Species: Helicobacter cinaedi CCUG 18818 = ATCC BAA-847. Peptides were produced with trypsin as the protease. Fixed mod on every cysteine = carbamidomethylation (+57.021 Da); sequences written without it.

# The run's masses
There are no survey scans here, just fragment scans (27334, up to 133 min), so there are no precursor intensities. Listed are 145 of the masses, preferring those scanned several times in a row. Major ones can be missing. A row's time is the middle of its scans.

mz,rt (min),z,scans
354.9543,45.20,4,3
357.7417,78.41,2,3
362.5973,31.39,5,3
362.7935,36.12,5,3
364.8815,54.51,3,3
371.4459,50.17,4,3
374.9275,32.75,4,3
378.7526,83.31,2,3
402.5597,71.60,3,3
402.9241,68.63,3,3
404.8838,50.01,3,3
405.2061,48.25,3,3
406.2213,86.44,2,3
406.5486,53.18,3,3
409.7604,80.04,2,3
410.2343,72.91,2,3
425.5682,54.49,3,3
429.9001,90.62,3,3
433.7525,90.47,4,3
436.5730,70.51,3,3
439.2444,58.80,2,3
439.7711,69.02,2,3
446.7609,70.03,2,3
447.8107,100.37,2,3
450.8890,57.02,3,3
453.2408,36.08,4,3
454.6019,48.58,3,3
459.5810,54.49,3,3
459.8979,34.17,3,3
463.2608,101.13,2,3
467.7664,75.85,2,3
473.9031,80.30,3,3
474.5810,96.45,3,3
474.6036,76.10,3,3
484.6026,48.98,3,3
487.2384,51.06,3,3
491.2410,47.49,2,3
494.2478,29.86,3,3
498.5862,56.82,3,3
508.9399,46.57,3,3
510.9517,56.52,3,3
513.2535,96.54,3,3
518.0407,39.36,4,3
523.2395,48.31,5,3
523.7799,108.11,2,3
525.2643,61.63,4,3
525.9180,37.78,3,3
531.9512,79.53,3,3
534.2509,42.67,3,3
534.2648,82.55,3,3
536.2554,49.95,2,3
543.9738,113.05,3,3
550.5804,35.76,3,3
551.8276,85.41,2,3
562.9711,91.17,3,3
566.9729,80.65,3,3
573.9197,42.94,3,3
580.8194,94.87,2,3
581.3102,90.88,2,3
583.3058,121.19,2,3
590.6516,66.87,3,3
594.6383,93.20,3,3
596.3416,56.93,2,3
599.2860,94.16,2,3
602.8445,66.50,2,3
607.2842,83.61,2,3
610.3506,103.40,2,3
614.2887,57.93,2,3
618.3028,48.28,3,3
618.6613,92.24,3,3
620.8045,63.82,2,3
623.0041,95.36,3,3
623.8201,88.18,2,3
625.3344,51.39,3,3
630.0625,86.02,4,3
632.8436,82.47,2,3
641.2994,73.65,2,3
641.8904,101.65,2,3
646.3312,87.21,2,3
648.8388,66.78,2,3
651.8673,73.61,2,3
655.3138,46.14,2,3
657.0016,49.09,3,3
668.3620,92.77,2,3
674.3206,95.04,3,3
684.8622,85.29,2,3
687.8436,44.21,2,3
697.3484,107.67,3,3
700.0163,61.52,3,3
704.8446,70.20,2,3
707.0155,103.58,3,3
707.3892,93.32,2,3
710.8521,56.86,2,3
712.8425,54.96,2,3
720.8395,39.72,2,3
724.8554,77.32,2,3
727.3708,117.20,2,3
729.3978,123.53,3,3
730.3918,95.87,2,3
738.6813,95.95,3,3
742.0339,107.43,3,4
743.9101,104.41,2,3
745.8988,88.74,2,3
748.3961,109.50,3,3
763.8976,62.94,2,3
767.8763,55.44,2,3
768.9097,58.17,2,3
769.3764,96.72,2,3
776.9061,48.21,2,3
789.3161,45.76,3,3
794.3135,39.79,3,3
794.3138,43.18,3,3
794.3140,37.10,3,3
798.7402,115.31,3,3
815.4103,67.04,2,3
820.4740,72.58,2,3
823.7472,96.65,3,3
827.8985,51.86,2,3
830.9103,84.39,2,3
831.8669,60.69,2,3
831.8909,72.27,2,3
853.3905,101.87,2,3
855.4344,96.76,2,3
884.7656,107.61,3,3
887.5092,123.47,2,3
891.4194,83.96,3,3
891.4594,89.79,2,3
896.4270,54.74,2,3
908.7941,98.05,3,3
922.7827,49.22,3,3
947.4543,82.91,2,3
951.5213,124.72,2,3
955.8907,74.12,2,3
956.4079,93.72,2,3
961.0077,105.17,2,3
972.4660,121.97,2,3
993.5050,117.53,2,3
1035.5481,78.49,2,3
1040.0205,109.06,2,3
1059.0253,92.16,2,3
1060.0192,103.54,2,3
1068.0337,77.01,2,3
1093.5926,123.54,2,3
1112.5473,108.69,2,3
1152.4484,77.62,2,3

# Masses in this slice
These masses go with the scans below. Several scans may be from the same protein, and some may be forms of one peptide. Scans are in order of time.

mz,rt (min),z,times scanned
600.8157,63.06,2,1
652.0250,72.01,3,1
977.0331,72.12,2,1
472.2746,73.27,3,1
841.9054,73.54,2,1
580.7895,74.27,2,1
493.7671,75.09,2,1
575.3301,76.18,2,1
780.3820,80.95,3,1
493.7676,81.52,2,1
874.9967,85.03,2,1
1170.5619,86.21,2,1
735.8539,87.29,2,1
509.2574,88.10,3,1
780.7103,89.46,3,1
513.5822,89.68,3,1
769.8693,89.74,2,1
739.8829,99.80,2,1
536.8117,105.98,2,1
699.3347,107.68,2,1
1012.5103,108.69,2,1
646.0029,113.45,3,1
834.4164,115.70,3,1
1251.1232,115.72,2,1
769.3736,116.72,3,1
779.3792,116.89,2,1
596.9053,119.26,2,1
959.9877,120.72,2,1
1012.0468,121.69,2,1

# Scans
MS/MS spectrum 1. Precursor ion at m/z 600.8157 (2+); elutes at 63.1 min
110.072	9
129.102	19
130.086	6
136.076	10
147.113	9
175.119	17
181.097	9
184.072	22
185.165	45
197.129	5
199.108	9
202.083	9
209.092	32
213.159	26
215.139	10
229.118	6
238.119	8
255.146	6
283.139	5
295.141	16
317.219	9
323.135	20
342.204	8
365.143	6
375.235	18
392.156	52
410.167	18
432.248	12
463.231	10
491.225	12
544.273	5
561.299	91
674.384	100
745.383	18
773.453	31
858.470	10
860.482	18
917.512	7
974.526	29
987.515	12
Ions assigned:
| m/z | ion |
|---|---|
| 175.119 | y1 +R |
| 375.235 | y3 +SL |
| 561.299 | y5 +GE |
| 674.384 | y6 +I |
| 773.453 | y7 +V |
| 860.482 | y8 +S |
| 917.512 | y9 +G |
| 974.526 | y10 +G |
| 544.273 | y5-17 |
| 209.092 | b2-18 |
| 323.135 | b4-18 |
| 410.167 | b5-18 |
| 199.108 | a2 |
| 184.072 | int GGS-18 |
| 185.165 | int VI-28 |
| 202.083 | int GGS |
| 213.159 | int VI |
Putative IDs:
#1 EPGGSVIGESLR (very strong)
Source protein: Thymidylate kinase (tmk, A0AAI8QGQ1)

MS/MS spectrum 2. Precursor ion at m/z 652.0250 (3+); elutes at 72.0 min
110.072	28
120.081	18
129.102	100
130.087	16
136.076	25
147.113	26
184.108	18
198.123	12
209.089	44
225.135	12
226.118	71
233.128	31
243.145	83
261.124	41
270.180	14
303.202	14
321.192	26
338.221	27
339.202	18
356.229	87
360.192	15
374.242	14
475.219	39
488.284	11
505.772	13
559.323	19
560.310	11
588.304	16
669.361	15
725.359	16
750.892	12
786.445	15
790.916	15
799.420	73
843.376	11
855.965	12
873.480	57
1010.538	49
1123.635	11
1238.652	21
Ions assigned:
| m/z | ion |
|---|---|
| 147.113 | y1 +K |
| 303.202 | y3 +GV |
| 374.242 | y4 +A |
| 488.284 | y5 +N |
| 559.323 | y6 +A |
| 786.445 | y8 +NI |
| 873.480 | y9 +S |
| 1010.538 | y10 +H |
| 505.772 | y10^2 |
| 1123.635 | y11 +L |
| 1238.652 | y12 +D |
| 669.361 | y13^2 +V |
| 750.892 | y14^2 +Y |
| 799.420 | y15^2 +P |
| 855.965 | y16^2 +I |
| 243.145 | b2 +NK |
| 356.229 | b3 +I |
| 129.102 | y1-18 |
| 130.087 | y1-17 |
| 790.916 | y15-17^2 |
| 225.135 | b2-18 |
| 226.118 | b2-17 |
| 338.221 | b3-18 |
| 339.202 | b3-17 |
| 233.128 | int PY-28 |
| 261.124 | int PY |
| 360.192 | int PYV |
| 475.219 | int PYVD |
| 588.304 | int PYVDL |
| 725.359 | int PYVDLH |
| 110.072 | imm. H |
| 136.076 | imm. Y |
Putative IDs:
#1 NKIPYVDLHSNIANAGVK picked at isotope +1 (very strong)
Source protein: Methyltransferase (HCBAA847_1958, A0AAI8QGZ2)

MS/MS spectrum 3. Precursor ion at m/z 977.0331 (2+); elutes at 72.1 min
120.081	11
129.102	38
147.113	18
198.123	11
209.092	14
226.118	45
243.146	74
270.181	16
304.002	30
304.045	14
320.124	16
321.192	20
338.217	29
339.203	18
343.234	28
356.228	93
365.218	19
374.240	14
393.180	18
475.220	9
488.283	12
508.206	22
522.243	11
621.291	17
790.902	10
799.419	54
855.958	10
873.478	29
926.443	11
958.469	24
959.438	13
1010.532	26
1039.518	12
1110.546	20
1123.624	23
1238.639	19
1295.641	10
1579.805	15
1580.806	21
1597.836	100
Ions assigned:
| m/z | ion |
|---|---|
| 147.113 | y1 +K |
| 374.240 | y4 +AGV |
| 488.283 | y5 +N |
| 873.478 | y9 |
| 1010.532 | y10 +H |
| 1123.624 | y11 +L |
| 1238.639 | y12 +D |
| 1597.836 | y15 +PYV |
| 799.419 | y15^2 |
| 855.958 | y16^2 +I |
| 243.146 | b2 +NK |
| 356.228 | b3 +I |
| 1579.805 | b14 |
| 129.102 | y1-18 |
| 1580.806 | y15-17 |
| 790.902 | y15-17^2 |
| 226.118 | b2-17 |
| 338.217 | b3-18 |
| 339.203 | b3-17 |
| 475.220 | int PYVD |
Putative IDs:
#1 NKIPYVDLHSNIANAGVK (very strong)
Source protein: Methyltransferase (HCBAA847_1958, A0AAI8QGZ2)

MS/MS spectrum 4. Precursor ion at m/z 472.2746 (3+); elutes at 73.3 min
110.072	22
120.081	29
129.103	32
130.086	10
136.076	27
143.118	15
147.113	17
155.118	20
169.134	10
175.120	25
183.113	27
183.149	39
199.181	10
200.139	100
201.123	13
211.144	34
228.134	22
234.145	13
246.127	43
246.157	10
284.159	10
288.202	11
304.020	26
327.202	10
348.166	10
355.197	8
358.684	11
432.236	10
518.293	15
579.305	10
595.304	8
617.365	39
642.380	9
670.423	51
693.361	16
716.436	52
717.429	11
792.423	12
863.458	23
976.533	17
Ions assigned: no assignments
Putative IDs: unidentified

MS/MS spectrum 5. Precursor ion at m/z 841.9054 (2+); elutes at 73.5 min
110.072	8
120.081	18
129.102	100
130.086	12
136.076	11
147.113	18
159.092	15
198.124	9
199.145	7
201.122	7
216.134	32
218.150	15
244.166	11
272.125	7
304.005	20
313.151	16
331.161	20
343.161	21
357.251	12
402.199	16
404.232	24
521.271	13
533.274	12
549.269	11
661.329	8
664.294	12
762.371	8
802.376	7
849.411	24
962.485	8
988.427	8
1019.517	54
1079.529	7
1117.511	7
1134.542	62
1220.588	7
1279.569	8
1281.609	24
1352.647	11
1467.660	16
Ions assigned:
| m/z | ion |
|---|---|
| 147.113 | y1 +K |
| 218.150 | y2 +A |
| 404.232 | y3 +W |
| 533.274 | y4 +E |
| 661.329 | y5 +Q |
| 762.371 | y6 +T |
| 849.411 | y7 +S |
| 1019.517 | y9 +GL |
| 1134.542 | y10 +N(+0.98) |
| 1281.609 | y11 +F |
| 1352.647 | y12 +A |
| 216.134 | b2 +SK |
| 331.161 | b3 +D |
| 402.199 | b4 +A |
| 549.269 | b5 +F |
| 664.294 | b6 +N(+0.98) |
| 1279.569 | b12 |
| 129.102 | y1-18 |
| 130.086 | y1-17 |
| 201.122 | y2-17 |
| 1117.511 | y10-17 |
| 198.124 | b2-18 |
| 313.151 | b3-18 |
| 521.271 | a5 |
| 120.081 | imm. F |
| 159.092 | imm. W |
Putative IDs:
#1 SKDAFN(+0.98)GLSTQEWAK (very strong)
Source protein: Methyltransferase (HCBAA847_1958, A0AAI8QGZ2)

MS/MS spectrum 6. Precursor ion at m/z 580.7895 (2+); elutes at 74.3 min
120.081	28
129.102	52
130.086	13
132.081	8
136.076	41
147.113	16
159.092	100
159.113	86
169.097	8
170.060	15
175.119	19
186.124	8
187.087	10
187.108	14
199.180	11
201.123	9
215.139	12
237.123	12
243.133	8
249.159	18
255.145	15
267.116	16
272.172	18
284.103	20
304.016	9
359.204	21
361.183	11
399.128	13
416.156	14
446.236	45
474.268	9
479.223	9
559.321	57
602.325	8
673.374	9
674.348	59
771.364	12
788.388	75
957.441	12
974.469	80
Ions assigned:
| m/z | ion |
|---|---|
| 175.119 | y1 +R |
| 272.172 | y2 +P |
| 359.204 | y3 +S |
| 446.236 | y4 +S |
| 559.321 | y5 +L |
| 674.348 | y6 +D |
| 788.388 | y7 +N |
| 974.469 | y8 +W |
| 187.108 | b2 +SV |
| 255.145 | y2-17 |
| 771.364 | y7-17 |
| 957.441 | y8-17 |
| 479.223 | y8-17^2 |
| 169.097 | b2-18 |
| 159.113 | a2 |
| 201.123 | int LS |
| 416.156 | int WND |
| 159.092 | imm. W |
Putative IDs:
#1 SVWNDLSSPR (very strong)
Source protein: Methyltransferase (HCBAA847_1958, A0AAI8QGZ2)

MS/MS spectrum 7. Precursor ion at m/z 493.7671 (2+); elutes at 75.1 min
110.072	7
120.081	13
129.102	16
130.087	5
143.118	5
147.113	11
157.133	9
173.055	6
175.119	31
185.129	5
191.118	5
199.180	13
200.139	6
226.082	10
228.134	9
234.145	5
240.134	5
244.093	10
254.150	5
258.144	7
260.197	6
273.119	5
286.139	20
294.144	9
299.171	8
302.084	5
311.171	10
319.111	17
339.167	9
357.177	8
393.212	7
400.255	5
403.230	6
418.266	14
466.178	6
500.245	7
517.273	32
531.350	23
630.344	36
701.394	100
Ions assigned:
| m/z | ion |
|---|---|
| 175.119 | y1 +R |
| 403.230 | y3 +ID |
| 517.273 | y4 +N |
| 701.394 | y6 +AL |
| 173.055 | b2 +N(+0.98)G |
| 286.139 | b3 +I |
| 357.177 | b4 +A |
| 273.119 | y2-17 |
| 500.245 | y4-17 |
| 339.167 | b4-18 |
| 258.144 | a3 |
| 157.133 | int IA-28 |
| 185.129 | int IA |
| 200.139 | int LN-28 |
| 228.134 | int LN |
| 299.171 | int ALN |
Putative IDs:
#1 N(+0.98)GIALNIDR (very strong)
Source protein: Cytolethal distending toxin subunit C (HCBAA847_0734, A0AAI8MN43)

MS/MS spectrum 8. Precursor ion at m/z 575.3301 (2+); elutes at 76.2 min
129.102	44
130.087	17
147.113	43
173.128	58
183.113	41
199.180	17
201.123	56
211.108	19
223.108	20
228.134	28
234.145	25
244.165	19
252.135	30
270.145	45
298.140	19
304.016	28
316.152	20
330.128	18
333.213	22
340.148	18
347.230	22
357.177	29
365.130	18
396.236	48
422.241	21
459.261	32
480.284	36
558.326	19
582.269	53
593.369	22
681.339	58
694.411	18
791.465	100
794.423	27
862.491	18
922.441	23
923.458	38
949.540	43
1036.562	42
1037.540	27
Ions assigned:
| m/z | ion |
|---|---|
| 147.113 | y1 +K |
| 234.145 | y2 +S |
| 333.213 | y3 +V |
| 480.284 | y4 +F |
| 593.369 | y5 +L |
| 694.411 | y6 +T |
| 791.465 | y7 +P |
| 396.236 | y7^2 |
| 862.491 | y8 +A |
| 949.540 | y9 +S |
| 1036.562 | y10 +S |
| 201.123 | b2 +IS |
| 129.102 | y1-18 |
| 130.087 | y1-17 |
| 183.113 | b2-18 |
| 270.145 | b3-18 |
| 173.128 | a2 |
| 459.261 | int PTLF |
| 558.326 | int PTLFV |
Putative IDs:
#1 ISSAPTLFVSK (very strong)
Source protein: Septum site-determining protein MinC (HCCG_00837, A0ABN0B9U2)
Probably mixed in: LNELVCGFAK, 2+, precursor 575.80. Ions: b2 228.134, b3 357.177, y4 422.241, y5 582.269, y6 681.339, y7 794.423

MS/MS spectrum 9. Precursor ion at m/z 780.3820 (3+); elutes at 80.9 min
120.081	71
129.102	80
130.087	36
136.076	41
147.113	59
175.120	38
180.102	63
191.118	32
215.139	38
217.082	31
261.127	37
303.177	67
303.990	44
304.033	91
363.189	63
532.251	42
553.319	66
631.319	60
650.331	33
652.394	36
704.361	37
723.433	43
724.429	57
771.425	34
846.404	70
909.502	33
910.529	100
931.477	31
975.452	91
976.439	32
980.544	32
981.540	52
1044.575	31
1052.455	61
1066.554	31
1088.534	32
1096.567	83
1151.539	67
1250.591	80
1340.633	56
Ions assigned:
| m/z | ion |
|---|---|
| 175.120 | y1 +R |
| 303.177 | y3 +GA |
| 532.251 | y5 +ND |
| 631.319 | y6 +V |
| 846.404 | y8 +SQ |
| 975.452 | y9 +E |
| 1088.534 | y10 +I |
| 1052.455 | b10 |
| 1151.539 | b11 +V |
| 1250.591 | b12 +V |
Putative IDs:
#1 SGEEIIHNGDVVIESQVNDGAR picked at isotope +1 (strong)
Source protein: Septum site-determining protein MinC (HCCG_00837, A0ABN0B9U2)

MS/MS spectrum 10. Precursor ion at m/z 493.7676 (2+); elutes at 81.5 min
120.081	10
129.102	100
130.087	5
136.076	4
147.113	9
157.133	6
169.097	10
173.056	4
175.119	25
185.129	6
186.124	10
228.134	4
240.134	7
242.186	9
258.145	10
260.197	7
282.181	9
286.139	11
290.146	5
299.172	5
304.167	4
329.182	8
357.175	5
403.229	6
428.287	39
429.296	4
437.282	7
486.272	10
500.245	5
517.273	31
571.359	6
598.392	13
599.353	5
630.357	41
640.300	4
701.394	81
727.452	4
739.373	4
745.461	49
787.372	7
Same precursor as scan 7, but 6 min later. The peaks in common include that scan's b2, b3, b4, y1, y3, y4 and y6.
Ions assigned:
| m/z | ion |
|---|---|
| 175.119 | y1 +R |
| 290.146 | y2 +D |
| 403.229 | y3 +I |
| 517.273 | y4 +N |
| 630.357 | y5 +L |
| 701.394 | y6 +A |
| 173.056 | b2 +N(+0.98)G |
| 286.139 | b3 +I |
| 357.175 | b4 +A |
| 500.245 | y4-17 |
| 258.145 | a3 |
| 329.182 | a4 |
| 299.172 | int ALN |
Putative IDs:
#1 N(+0.98)GIALNIDR (very strong)
Source protein: Cytolethal distending toxin subunit C (HCBAA847_0734, A0AAI8MN43)

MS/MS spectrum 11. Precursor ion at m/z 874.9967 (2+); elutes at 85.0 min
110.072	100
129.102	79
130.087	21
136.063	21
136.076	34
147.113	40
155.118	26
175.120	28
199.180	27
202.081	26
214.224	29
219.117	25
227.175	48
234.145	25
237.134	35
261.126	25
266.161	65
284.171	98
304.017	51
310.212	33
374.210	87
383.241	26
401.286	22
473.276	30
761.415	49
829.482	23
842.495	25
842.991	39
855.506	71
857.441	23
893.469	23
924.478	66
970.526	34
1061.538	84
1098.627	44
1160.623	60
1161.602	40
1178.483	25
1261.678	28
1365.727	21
Ions assigned: no assignments
Putative IDs: unknown

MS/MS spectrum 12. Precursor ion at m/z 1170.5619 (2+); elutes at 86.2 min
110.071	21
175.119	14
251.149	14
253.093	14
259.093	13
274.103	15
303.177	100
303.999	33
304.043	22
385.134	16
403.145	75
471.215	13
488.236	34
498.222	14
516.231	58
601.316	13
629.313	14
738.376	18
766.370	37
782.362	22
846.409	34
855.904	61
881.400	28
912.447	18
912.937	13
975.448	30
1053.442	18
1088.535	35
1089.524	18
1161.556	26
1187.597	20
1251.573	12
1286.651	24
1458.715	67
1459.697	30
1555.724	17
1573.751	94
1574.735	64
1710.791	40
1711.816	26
Ions assigned:
| m/z | ion |
|---|---|
| 175.119 | y1 +R |
| 303.177 | y3 +GA |
| 846.409 | y8 |
| 975.448 | y9 +E |
| 1088.535 | y10 +I |
| 1187.597 | y11 +V |
| 1286.651 | y12 +V |
| 1458.715 | y14 +GD |
| 1573.751 | y15 +N(+0.98) |
| 1710.791 | y16 +H |
| 855.904 | y16^2 |
| 912.447 | y17^2 +I |
| 274.103 | b3 +SGE |
| 403.145 | b4 +E |
| 516.231 | b5 +I |
| 629.313 | b6 +I |
| 766.370 | b7 +H |
| 881.400 | b8 +N(+0.98) |
| 1053.442 | b10 +GD |
| 1251.573 | b12 +VV |
| 1555.724 | y15-18 |
| 1089.524 | y20-17^2 |
| 385.134 | b4-18 |
| 498.222 | b5-18 |
| 782.362 | b15-17^2 |
| 488.236 | a5 |
| 601.316 | a6 |
| 738.376 | a7 |
| 1161.556 | prec-17^2 |
| 251.149 | int IH |
| 253.093 | int HN(+0.98) |
| 259.093 | int EE |
| 110.071 | imm. H |
Putative IDs:
#1 SGEEIIHN(+0.98)GDVVIESQVNDGAR picked at isotope +1 (strong)
Source protein: Septum site-determining protein MinC (HCCG_00837, A0ABN0B9U2)

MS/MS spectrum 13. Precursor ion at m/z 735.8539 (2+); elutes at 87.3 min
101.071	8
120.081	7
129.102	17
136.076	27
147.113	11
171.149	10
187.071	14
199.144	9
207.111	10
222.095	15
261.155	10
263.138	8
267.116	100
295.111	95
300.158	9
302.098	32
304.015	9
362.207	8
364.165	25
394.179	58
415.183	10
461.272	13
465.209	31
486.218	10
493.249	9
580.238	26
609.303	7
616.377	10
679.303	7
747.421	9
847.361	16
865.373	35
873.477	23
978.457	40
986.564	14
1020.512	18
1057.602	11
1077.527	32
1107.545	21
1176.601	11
Ions assigned:
| m/z | ion |
|---|---|
| 147.113 | y1 +K |
| 364.165 | y3 +CG |
| 465.209 | y4 +T |
| 580.238 | y5 +D |
| 679.303 | y6 +V |
| 865.373 | y8 +EG |
| 978.457 | y9 +I |
| 1077.527 | y10 +V |
| 1176.601 | y11 +V |
| 295.111 | b2 +MY |
| 394.179 | b3 +V |
| 493.249 | b4 +V |
| 1107.545 | b10 |
| 129.102 | y1-18 |
| 847.361 | y8-18 |
| 267.116 | a2 |
| 171.149 | int VV-28 |
| 199.144 | int VV |
| 263.138 | int YV |
| 300.158 | int IEG |
| 362.207 | int YVV |
| 136.076 | imm. Y |
Putative IDs:
#1 MYVVIEGVDTCGK (very strong)
Source protein: Thymidylate kinase (tmk, A0AAI8QGQ1)
Probably mixed in: DADLALGNAGITVNK, 2+, precursor 736.39. Ions: b2 187.071, y2 261.155, b3 302.098, b4 415.183, y4 461.272, b5 486.218, y9 873.477, y10 986.564, y11 1057.602

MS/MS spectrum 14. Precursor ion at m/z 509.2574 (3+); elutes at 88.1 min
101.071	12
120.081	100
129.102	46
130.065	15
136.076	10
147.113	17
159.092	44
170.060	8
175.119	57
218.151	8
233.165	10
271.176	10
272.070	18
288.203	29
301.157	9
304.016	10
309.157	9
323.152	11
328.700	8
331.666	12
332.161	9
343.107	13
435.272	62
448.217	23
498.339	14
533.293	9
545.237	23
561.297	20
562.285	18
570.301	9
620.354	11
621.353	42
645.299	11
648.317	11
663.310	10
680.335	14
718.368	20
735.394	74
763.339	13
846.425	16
Ions assigned:
| m/z | ion |
|---|---|
| 175.119 | y1 +R |
| 288.203 | y2 +L |
| 435.272 | y3 +F |
| 621.353 | y4 +W |
| 735.394 | y5 +N |
| 448.217 | b4 |
| 663.310 | b6 +NT |
| 332.161 | b6^2 |
| 271.176 | y2-17 |
| 718.368 | y5-17 |
| 846.425 | y6-17 |
| 545.237 | b5-17 |
| 645.299 | b6-18 |
| 323.152 | b6-18^2 |
| 101.071 | imm. Q |
| 120.081 | imm. F |
| 159.092 | imm. W |
Putative IDs:
#1 KGDFNTQNWFLR (very strong)
Source protein: Cytolethal distending toxin subunit C (HCBAA847_0734, A0AAI8MN43)

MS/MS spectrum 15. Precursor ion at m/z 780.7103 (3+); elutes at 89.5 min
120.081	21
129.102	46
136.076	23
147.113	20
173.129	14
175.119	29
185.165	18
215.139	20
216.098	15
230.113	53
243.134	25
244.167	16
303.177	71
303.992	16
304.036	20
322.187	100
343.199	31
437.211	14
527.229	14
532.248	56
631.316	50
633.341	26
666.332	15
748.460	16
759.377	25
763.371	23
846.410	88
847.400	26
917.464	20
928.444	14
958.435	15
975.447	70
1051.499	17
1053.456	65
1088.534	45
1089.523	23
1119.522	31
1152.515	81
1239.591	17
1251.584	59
Ions assigned:
| m/z | ion |
|---|---|
| 175.119 | y1 +R |
| 303.177 | y3 +GA |
| 532.248 | y5 +ND |
| 631.316 | y6 +V |
| 759.377 | y7 +Q |
| 846.410 | y8 +S |
| 975.447 | y9 +E |
| 1088.534 | y10 +I |
| 1053.456 | b10 |
| 527.229 | b10^2 |
| 1152.515 | b11 +V |
| 1251.584 | b12 +V |
| 847.400 | y16-17^2 |
| 1089.523 | y20-17^2 |
| 215.139 | int EI-28 |
| 216.098 | int SQ |
| 243.134 | int EI |
Putative IDs:
#1 SGEEIIHN(+0.98)GDVVIESQVNDGAR picked at isotope +1 (strong)
Source protein: Septum site-determining protein MinC (HCCG_00837, A0ABN0B9U2)

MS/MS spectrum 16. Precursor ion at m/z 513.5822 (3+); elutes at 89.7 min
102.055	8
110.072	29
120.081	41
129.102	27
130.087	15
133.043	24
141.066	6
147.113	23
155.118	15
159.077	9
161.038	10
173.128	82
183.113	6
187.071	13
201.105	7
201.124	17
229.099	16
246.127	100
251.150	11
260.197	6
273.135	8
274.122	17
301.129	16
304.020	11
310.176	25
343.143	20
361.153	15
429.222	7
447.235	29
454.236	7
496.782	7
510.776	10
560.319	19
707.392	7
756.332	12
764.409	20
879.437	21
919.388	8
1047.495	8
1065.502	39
Ions assigned:
| m/z | ion |
|---|---|
| 147.113 | y1 +K |
| 310.176 | y2 +Y |
| 447.235 | y3 +H |
| 560.319 | y4 +L |
| 707.392 | y5 +F |
| 764.409 | y6 +G |
| 879.437 | y7 +D |
| 1065.502 | y9 +GE |
| 274.122 | b2 +CL |
| 361.153 | b3 +S |
| 129.102 | y1-18 |
| 130.087 | y1-17 |
| 429.222 | y3-18 |
| 1047.495 | y9-18 |
| 343.143 | b3-18 |
| 133.043 | a1 |
| 246.127 | a2 |
| 159.077 | int GE-28 |
| 173.128 | int LS-28 |
| 183.113 | int LS-18 |
| 187.071 | int GE |
| 201.124 | int LS |
| 251.150 | int LH |
| 273.135 | int HY-28 |
| 301.129 | int HY |
| 102.055 | imm. E |
| 110.072 | imm. H |
| 120.081 | imm. F |
Putative IDs:
#1 CLSIGEDGFLHYK (very strong)
Source protein: Cytolethal distending toxin subunit C (HCBAA847_0734, A0AAI8MN43)

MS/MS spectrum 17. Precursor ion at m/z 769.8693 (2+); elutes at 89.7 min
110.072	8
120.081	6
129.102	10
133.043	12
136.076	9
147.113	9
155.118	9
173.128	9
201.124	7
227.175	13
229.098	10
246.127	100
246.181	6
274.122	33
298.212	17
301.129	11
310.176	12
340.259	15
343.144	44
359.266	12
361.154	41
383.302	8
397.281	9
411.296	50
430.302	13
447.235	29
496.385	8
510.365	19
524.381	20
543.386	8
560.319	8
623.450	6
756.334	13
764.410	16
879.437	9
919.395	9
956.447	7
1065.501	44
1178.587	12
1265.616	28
The same neutral mass as scan 16, at another charge and at about the same time. The peaks in common include that scan's b3, y1, y2, y3, y4, y6, y7 and y9.
Ions assigned:
| m/z | ion |
|---|---|
| 147.113 | y1 +K |
| 310.176 | y2 +Y |
| 447.235 | y3 +H |
| 560.319 | y4 +L |
| 764.410 | y6 +GF |
| 879.437 | y7 +D |
| 1065.501 | y9 +GE |
| 1178.587 | y10 +I |
| 1265.616 | y11 +S |
| 274.122 | b2 +CL |
| 361.154 | b3 +S |
| 129.102 | y1-18 |
| 343.144 | b3-18 |
| 133.043 | a1 |
| 246.127 | a2 |
| 173.128 | int LS-28 |
| 201.124 | int LS |
| 301.129 | int HY |
| 110.072 | imm. H |
| 120.081 | imm. F |
| 136.076 | imm. Y |
Putative IDs:
#1 CLSIGEDGFLHYK (very strong)
Source protein: Cytolethal distending toxin subunit C (HCBAA847_0734, A0AAI8MN43)

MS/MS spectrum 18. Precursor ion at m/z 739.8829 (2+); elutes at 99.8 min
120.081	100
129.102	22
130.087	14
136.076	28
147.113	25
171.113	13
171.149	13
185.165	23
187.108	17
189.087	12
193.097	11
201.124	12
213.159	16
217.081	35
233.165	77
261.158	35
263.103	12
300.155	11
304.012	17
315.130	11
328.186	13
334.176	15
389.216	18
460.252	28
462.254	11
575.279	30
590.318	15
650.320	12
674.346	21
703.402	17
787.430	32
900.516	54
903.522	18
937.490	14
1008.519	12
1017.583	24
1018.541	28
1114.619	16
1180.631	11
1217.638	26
Ions assigned:
| m/z | ion |
|---|---|
| 147.113 | y1 +K |
| 937.490 | y8 |
| 1008.519 | y9 +A |
| 213.159 | b2 +IV |
| 129.102 | y1-18 |
| 130.087 | y1-17 |
| 674.346 | y12-18^2 |
| 185.165 | a2 |
| 300.155 | int GEL |
| 120.081 | imm. F |
Putative IDs:
#1 IVEEAGELCFAIK (strong)
Source protein: Histidine biosynthesis bifunctional protein HisIE (hisIE, A0AAI8MMS3)
Probably mixed in: FIAQDSLLQDSLK, 2+, precursor 739.40. Ions: b2 261.158, y4 462.254, b5 575.279, y5 590.318, y6 703.402, y9 1018.541, y11 1217.638

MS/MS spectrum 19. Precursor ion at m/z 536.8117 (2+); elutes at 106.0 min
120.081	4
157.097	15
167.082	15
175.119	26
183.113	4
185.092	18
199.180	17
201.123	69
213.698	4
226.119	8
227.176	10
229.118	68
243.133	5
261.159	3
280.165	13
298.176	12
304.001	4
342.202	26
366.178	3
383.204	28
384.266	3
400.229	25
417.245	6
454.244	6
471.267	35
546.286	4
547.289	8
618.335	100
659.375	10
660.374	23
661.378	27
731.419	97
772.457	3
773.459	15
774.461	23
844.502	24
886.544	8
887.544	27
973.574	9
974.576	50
Ions assigned:
| m/z | ion |
|---|---|
| 175.119 | y1 +R |
| 400.229 | y3 +PQ |
| 471.267 | y4 +A |
| 618.335 | y5 +F |
| 731.419 | y6 +L |
| 844.502 | y7 +I |
| 229.118 | b2 +DL |
| 342.202 | b3 +I |
| 383.204 | y3-17 |
| 454.244 | y4-17 |
| 201.123 | a2 |
| 199.180 | int LI-28 |
| 226.119 | int PQ |
| 227.176 | int LI |
| 261.159 | int LF |
| 120.081 | imm. F |
Putative IDs:
#1 DLILFAPQR (very strong)
Source protein: Thymidylate kinase (tmk, A0AAI8QGQ1)

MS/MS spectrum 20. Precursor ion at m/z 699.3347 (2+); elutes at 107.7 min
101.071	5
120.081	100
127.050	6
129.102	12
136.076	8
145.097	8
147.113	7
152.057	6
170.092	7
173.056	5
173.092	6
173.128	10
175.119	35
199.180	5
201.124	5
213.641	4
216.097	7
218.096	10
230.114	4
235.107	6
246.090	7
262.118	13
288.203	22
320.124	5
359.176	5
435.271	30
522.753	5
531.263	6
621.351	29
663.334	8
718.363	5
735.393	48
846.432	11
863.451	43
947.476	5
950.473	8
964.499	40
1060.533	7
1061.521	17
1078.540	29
Against scan 14, this peptide measures about 128.10 Da lighter. Shared peaks include scan 14's y1, y2, y3, y4 and y5. Moved by the same mass: scan 14's b4 to 320.124 (b3 here).
Ions assigned:
| m/z | ion |
|---|---|
| 175.119 | y1 +R |
| 288.203 | y2 +L |
| 435.271 | y3 +F |
| 621.351 | y4 +W |
| 735.393 | y5 +N |
| 863.451 | y6 +Q |
| 964.499 | y7 +T |
| 1078.540 | y8 +N |
| 173.056 | b2 +GD |
| 320.124 | b3 +F |
| 718.363 | y5-17 |
| 846.432 | y6-17 |
| 947.476 | y7-17 |
| 1060.533 | y8-18 |
| 1061.521 | y8-17 |
| 531.263 | y8-17^2 |
| 216.097 | int NT |
| 230.114 | int TQ |
| 262.118 | int FN |
| 101.071 | imm. Q |
| 120.081 | imm. F |
Putative IDs:
#1 GDFNTQNWFLR (very strong)
Source protein: Cytolethal distending toxin subunit C (HCBAA847_0734, A0AAI8MN43)

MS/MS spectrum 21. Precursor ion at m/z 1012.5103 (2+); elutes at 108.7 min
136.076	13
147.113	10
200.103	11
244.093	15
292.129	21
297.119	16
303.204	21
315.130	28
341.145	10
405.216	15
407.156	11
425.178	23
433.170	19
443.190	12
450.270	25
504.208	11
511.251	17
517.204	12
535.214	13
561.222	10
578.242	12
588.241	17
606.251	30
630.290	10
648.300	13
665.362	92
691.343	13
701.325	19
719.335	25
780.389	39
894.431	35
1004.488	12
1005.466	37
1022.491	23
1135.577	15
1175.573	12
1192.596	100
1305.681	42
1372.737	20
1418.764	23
Ions assigned: no assignments
Putative IDs: not identified

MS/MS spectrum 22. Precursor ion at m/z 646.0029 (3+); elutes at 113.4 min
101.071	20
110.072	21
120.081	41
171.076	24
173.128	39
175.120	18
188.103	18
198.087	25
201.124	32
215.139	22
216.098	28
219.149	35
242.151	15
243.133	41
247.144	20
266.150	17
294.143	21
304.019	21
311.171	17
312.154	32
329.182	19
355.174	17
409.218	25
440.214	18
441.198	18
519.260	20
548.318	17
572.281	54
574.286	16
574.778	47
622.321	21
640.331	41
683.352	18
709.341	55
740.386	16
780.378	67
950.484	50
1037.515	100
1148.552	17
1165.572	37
Ions assigned:
| m/z | ion |
|---|---|
| 175.120 | y1 +R |
| 409.218 | y3 +FS |
| 572.281 | y4 +Y |
| 709.341 | y5 +H |
| 355.174 | y5^2 |
| 780.378 | y6 +A |
| 950.484 | y8 +GL |
| 1037.515 | y9 +S |
| 519.260 | y9^2 |
| 1165.572 | y10 +Q |
| 683.352 | y12^2 +SL |
| 216.098 | b2 +QS |
| 329.182 | b3 +L |
| 1148.552 | y10-17 |
| 574.286 | y10-18^2 |
| 574.778 | y10-17^2 |
| 198.087 | b2-18 |
| 311.171 | b3-18 |
| 312.154 | b3-17 |
| 440.214 | b4-18 |
| 441.198 | b4-17 |
| 101.071 | a1 |
| 188.103 | a2 |
| 640.331 | prec-17^3 |
| 173.128 | int SL-28 |
| 201.124 | int SL |
| 215.139 | int LE-28 |
| 242.151 | int LQ |
| 243.133 | int LE |
| 110.072 | imm. H |
| 120.081 | imm. F |
Putative IDs:
#1 QSLELSLQSGLAHYFSR (very strong)
Source protein: Histidine biosynthesis bifunctional protein HisIE (hisIE, A0AAI8MMS3)

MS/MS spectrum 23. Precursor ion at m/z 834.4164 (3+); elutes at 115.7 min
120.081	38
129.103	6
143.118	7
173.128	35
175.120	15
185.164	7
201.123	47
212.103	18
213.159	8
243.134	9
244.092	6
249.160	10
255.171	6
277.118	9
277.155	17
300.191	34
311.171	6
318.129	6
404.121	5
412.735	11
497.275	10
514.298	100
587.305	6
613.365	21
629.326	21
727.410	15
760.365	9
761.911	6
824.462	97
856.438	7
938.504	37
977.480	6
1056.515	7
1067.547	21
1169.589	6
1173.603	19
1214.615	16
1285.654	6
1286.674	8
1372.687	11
Ions assigned:
| m/z | ion |
|---|---|
| 175.120 | y1 +R |
| 514.298 | y4 +PIE |
| 824.462 | y7 +PNV |
| 412.735 | y7^2 |
| 938.504 | y8 +N |
| 1067.547 | y9 +E |
| 1214.615 | y10 +F |
| 1285.654 | y11 +A |
| 1372.687 | y12 +S |
| 201.123 | b2 +SL |
| 300.191 | b3 +V |
| 856.438 | b8 |
| 497.275 | y4-17 |
| 173.128 | a2 |
| 185.164 | int LV-28 |
| 212.103 | int NP |
| 213.159 | int LV |
| 243.134 | int LE |
| 244.092 | int NE |
| 277.118 | int FE |
| 311.171 | int PNV |
| 404.121 | int NEC |
| 120.081 | imm. F |
Putative IDs:
#1 SLVLEANECLSAFENPNVPIER (very strong)
Source protein: Cytolethal distending toxin subunit C (HCBAA847_0734, A0AAI8MN43)

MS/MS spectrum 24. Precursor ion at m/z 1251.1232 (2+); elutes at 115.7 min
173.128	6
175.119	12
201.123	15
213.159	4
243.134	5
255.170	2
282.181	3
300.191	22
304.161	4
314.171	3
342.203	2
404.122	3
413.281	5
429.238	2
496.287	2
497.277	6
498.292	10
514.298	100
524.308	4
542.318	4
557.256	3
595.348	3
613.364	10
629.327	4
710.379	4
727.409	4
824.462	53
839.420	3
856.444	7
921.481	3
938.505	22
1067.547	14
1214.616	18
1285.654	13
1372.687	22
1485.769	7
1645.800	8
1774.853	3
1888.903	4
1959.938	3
The same neutral mass as scan 23, at another charge and at about the same time. The peaks in common include scan 23's y1, y4, y7, y8, y9, y10, y11 and y12.
Ions assigned:
| m/z | ion |
|---|---|
| 175.119 | y1 +R |
| 304.161 | y2 +E |
| 514.298 | y4 +PI |
| 824.462 | y7 +PNV |
| 938.505 | y8 +N |
| 1067.547 | y9 +E |
| 1214.616 | y10 +F |
| 1285.654 | y11 +A |
| 1372.687 | y12 +S |
| 1485.769 | y13 +L |
| 1645.800 | y14 +C |
| 1959.938 | y17 +ANE |
| 201.123 | b2 +SL |
| 300.191 | b3 +V |
| 542.318 | b5 +LE |
| 856.444 | b8 +ANE |
| 496.287 | y4-18 |
| 921.481 | y8-17 |
| 282.181 | b3-18 |
| 524.308 | b5-18 |
| 595.348 | b6-18 |
| 710.379 | b7-17 |
| 839.420 | b8-17 |
| 173.128 | a2 |
| 213.159 | int LV |
| 243.134 | int LE |
| 314.171 | int LEA |
| 342.203 | int VLE |
| 404.122 | int NEC |
Putative IDs:
#1 SLVLEANECLSAFENPNVPIER (very strong)
Source protein: Cytolethal distending toxin subunit C (HCBAA847_0734, A0AAI8MN43)

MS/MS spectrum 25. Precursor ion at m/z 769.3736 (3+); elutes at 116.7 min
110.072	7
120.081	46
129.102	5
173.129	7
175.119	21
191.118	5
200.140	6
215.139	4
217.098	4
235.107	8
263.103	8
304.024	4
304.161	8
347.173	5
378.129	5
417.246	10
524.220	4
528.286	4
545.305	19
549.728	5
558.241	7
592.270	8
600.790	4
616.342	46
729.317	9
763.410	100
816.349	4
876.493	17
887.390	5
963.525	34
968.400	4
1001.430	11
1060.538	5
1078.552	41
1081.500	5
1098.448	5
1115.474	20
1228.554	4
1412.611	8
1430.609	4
Ions assigned:
| m/z | ion |
|---|---|
| 175.119 | y1 +R |
| 304.161 | y2 +E |
| 417.246 | y3 +L |
| 545.305 | y4 +Q |
| 616.342 | y5 +A |
| 763.410 | y6 +F |
| 876.493 | y7 +I |
| 963.525 | y8 +S |
| 1078.552 | y9 +D |
| 263.103 | b2 +FD |
| 378.129 | b3 +D |
| 729.317 | b6 +TLH |
| 816.349 | b7 +S |
| 887.390 | b8 +A |
| 1001.430 | b9 +N |
| 1115.474 | b10 +N |
| 558.241 | b10^2 |
| 1228.554 | b11 +L |
| 1430.609 | b13 +DS |
| 1060.538 | y9-18 |
| 1098.448 | b10-17 |
| 549.728 | b10-17^2 |
| 1412.611 | b13-18 |
| 235.107 | a2 |
| 215.139 | int TL |
| 347.173 | int FAQ |
| 110.072 | imm. H |
| 120.081 | imm. F |
Putative IDs:
#1 FDDTLHSANNLDSIFAQLER (very strong)
Source protein: Ribosome-binding factor A (rbfA, A0AAI8ML80)

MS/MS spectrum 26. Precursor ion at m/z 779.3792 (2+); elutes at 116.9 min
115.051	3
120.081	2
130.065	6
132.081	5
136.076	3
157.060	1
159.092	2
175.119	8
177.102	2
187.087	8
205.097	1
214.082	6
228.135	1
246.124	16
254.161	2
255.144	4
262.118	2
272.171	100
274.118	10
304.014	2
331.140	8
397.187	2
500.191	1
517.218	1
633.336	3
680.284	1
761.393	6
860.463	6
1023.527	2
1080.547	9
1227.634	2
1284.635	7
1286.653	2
Ions assigned:
| m/z | ion |
|---|---|
| 175.119 | y1 +R |
| 272.171 | y2 +P |
| 633.336 | y5 +FVD |
| 761.393 | y6 +Q |
| 860.463 | y7 +V |
| 1023.527 | y8 +Y |
| 1080.547 | y9 +G |
| 1284.635 | y11 +GF |
| 274.118 | b2 +SW |
| 331.140 | b3 +G |
| 254.161 | y2-18 |
| 255.144 | y2-17 |
| 517.218 | b5-18 |
| 680.284 | b6-18 |
| 246.124 | a2 |
| 177.102 | int GF-28 |
| 205.097 | int GF |
| 228.135 | int VQ |
| 262.118 | int GFG |
| 120.081 | imm. F |
| 136.076 | imm. Y |
| 159.092 | imm. W |
Putative IDs:
#1 SWGFGYVQFVDPR (very strong)
Source protein: Cytolethal distending toxin subunit C (HCBAA847_0734, A0AAI8MN43)

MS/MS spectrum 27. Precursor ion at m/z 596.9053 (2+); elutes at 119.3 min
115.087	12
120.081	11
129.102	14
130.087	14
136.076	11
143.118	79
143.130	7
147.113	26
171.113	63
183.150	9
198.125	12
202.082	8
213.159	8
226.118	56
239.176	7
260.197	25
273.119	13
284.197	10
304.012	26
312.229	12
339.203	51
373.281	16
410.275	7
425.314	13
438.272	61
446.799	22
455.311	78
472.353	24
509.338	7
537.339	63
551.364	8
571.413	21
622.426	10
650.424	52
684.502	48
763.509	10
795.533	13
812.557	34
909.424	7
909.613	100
Ions assigned:
| m/z | ion |
|---|---|
| 147.113 | y1 +K |
| 260.197 | y2 +L |
| 373.281 | y3 +I |
| 472.353 | y4 +V |
| 571.413 | y5 +V |
| 684.502 | y6 +L |
| 812.557 | y7 +Q |
| 909.613 | y8 +P |
| 455.311 | y8^2 |
| 171.113 | b2 +GI |
| 284.197 | b3 +L |
| 129.102 | y1-18 |
| 130.087 | y1-17 |
| 795.533 | y7-17 |
| 446.799 | y8-17^2 |
| 143.118 | a2 |
| 198.125 | int PQ-28 |
| 213.159 | int LV |
| 226.118 | int PQ |
| 312.229 | int LVV |
| 339.203 | int LPQ |
| 425.314 | int LVVI |
| 438.272 | int PQLV |
| 537.339 | int PQLVV |
| 650.424 | int PQLVVI |
Putative IDs:
#1 GILPQLVVILK (very strong)
Source protein: Thymidylate kinase (tmk, A0AAI8QGQ1)

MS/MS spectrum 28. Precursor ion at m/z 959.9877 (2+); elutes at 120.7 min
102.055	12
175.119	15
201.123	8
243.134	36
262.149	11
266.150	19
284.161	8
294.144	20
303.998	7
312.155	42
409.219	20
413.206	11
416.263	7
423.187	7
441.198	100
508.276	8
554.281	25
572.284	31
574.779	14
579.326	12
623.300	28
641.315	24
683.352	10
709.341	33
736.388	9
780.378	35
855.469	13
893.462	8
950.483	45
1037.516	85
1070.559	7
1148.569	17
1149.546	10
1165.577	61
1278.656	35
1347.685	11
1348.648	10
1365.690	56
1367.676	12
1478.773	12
Compared with scan 22, the neutral mass is about 17.03 Da lighter. Recurring here: that scan's y3, y4, y5, y6, y8, y9, y10 and y12^2. Shifted by that mass: that scan's b3 to 312.155.
Ions assigned:
| m/z | ion |
|---|---|
| 175.119 | y1 +R |
| 262.149 | y2 +S |
| 409.219 | y3 +F |
| 572.284 | y4 +Y |
| 709.341 | y5 +H |
| 780.378 | y6 +A |
| 893.462 | y7 +L |
| 950.483 | y8 +G |
| 1037.516 | y9 +S |
| 1165.577 | y10 +Q |
| 1278.656 | y11 +L |
| 1365.690 | y12 +S |
| 683.352 | y12^2 |
| 1478.773 | y13 +L |
| 312.155 | b3 +(-17.03)-QSL |
| 441.198 | b4 +E |
| 554.281 | b5 +L |
| 641.315 | b6 +S |
| 1347.685 | b13 |
| 574.779 | y10-17^2 |
| 294.144 | b3-18 |
| 423.187 | b4-18 |
| 623.300 | b6-18 |
| 736.388 | b7-18 |
| 284.161 | a3 |
| 413.206 | a4 |
| 201.123 | int SL |
| 243.134 | int LE |
| 102.055 | imm. E |
Putative IDs:
#1 (-17.03)-QSLELSLQSGLAHYFSR (very strong)
Source protein: Histidine biosynthesis bifunctional protein HisIE (hisIE, A0AAI8MMS3)

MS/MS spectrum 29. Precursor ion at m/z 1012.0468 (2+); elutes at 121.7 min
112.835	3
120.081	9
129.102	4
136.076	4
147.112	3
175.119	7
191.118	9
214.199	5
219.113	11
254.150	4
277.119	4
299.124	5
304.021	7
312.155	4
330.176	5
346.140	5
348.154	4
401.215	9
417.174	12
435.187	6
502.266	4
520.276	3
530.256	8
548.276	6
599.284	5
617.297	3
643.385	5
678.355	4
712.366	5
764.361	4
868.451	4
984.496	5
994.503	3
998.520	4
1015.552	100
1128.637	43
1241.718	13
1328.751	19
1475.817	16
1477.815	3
Ions assigned:
| m/z | ion |
|---|---|
| 175.119 | y1 +R |
| 643.385 | y6 |
| 1015.552 | y10 |
| 1128.637 | y11 +I |
| 1241.718 | y12 +I |
| 1328.751 | y13 +S |
| 1475.817 | y14 +F |
| 219.113 | b2 +AF |
| 348.154 | b3 +E |
| 435.187 | b4 +S |
| 548.276 | b5 +I |
| 998.520 | y10-17 |
| 417.174 | b4-18 |
| 530.256 | b5-18 |
| 764.361 | b7-18 |
| 191.118 | a2 |
| 520.276 | a5 |
| 277.119 | int FE |
| 120.081 | imm. F |
Putative IDs:
#1 AFESIFSIIPTSSGAVQIR (very strong)
Source protein: Cytolethal distending toxin subunit C (HCBAA847_0734, A0AAI8MN43)

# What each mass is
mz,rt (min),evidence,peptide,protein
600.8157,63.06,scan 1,EPGGSVIGESLR,tmk
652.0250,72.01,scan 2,NKIPYVDLHSNIANAGVK picked at isotope +1,Methyltransferase (A0AAI8QGZ2)
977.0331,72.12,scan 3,NKIPYVDLHSNIANAGVK,Methyltransferase (A0AAI8QGZ2)
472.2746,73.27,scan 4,not assigned,-
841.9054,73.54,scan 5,SKDAFN(+0.98)GLSTQEWAK,Methyltransferase (A0AAI8QGZ2)
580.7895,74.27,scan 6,SVWNDLSSPR,Methyltransferase (A0AAI8QGZ2)
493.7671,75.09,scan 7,N(+0.98)GIALNIDR,Cytolethal distending toxin subunit C (A0AAI8MN43)
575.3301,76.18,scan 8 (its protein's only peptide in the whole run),ISSAPTLFVSK,Septum site-determining protein MinC (A0ABN0B9U2) (rests on one peptide)
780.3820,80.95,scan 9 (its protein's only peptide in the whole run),SGEEIIHNGDVVIESQVNDGAR picked at isotope +1,Septum site-determining protein MinC (A0ABN0B9U2) (rests on one peptide)
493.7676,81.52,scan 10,N(+0.98)GIALNIDR,Cytolethal distending toxin subunit C (A0AAI8MN43)
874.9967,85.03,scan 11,not assigned,-
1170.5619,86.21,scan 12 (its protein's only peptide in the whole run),SGEEIIHN(+0.98)GDVVIESQVNDGAR picked at isotope +1,Septum site-determining protein MinC (A0ABN0B9U2) (rests on one peptide)
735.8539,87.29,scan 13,MYVVIEGVDTCGK,tmk
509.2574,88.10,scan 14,KGDFNTQNWFLR,Cytolethal distending toxin subunit C (A0AAI8MN43)
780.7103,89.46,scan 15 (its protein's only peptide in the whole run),SGEEIIHN(+0.98)GDVVIESQVNDGAR picked at isotope +1,Septum site-determining protein MinC (A0ABN0B9U2) (rests on one peptide)
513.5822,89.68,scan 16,CLSIGEDGFLHYK,Cytolethal distending toxin subunit C (A0AAI8MN43)
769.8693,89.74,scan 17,CLSIGEDGFLHYK,Cytolethal distending toxin subunit C (A0AAI8MN43)
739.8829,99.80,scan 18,IVEEAGELCFAIK,hisIE
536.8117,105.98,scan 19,DLILFAPQR,tmk
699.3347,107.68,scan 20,GDFNTQNWFLR,Cytolethal distending toxin subunit C (A0AAI8MN43)
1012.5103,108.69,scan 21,not assigned,-
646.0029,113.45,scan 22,QSLELSLQSGLAHYFSR,hisIE
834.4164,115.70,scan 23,SLVLEANECLSAFENPNVPIER,Cytolethal distending toxin subunit C (A0AAI8MN43)
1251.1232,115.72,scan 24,SLVLEANECLSAFENPNVPIER,Cytolethal distending toxin subunit C (A0AAI8MN43)
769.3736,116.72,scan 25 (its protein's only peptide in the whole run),FDDTLHSANNLDSIFAQLER,rbfA (rests on one peptide)
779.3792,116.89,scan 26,SWGFGYVQFVDPR,Cytolethal distending toxin subunit C (A0AAI8MN43)
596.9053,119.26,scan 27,GILPQLVVILK,tmk
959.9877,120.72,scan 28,(-17.03)-QSLELSLQSGLAHYFSR,hisIE
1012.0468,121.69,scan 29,AFESIFSIIPTSSGAVQIR,Cytolethal distending toxin subunit C (A0AAI8MN43)

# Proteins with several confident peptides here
- Scans 1, 13, 19 and 27: 4 peptides of Thymidylate kinase (tmk, A0AAI8QGQ1). These scans cover residues 1-13, 32-52 and 117-127 of its 201 residues.
- Scans 2, 3, 5 and 6: 3 peptides of Methyltransferase (HCBAA847_1958, A0AAI8QGZ2). These scans cover residues 5-19, 23-32 and 219-236 of its 279 residues.
- Scans 7, 10, 14, 16, 17, 20, 23, 24, 26 and 29: 7 peptides of Cytolethal distending toxin subunit C (HCBAA847_0734, A0AAI8MN43). These scans cover residues 55-75, 93-105, 110-122 and 132-172 of its 207 residues.
- Scans 8, 9, 12 and 15: 2 peptides of Septum site-determining protein MinC (HCCG_00837, A0ABN0B9U2). These scans cover residues 89-99 and 103-124 of its 196 residues.
- Scans 18, 22 and 28: 2 peptides of Histidine biosynthesis bifunctional protein HisIE (hisIE, A0AAI8MMS3). These scans cover residues 37-53 and 181-193 of its 247 residues.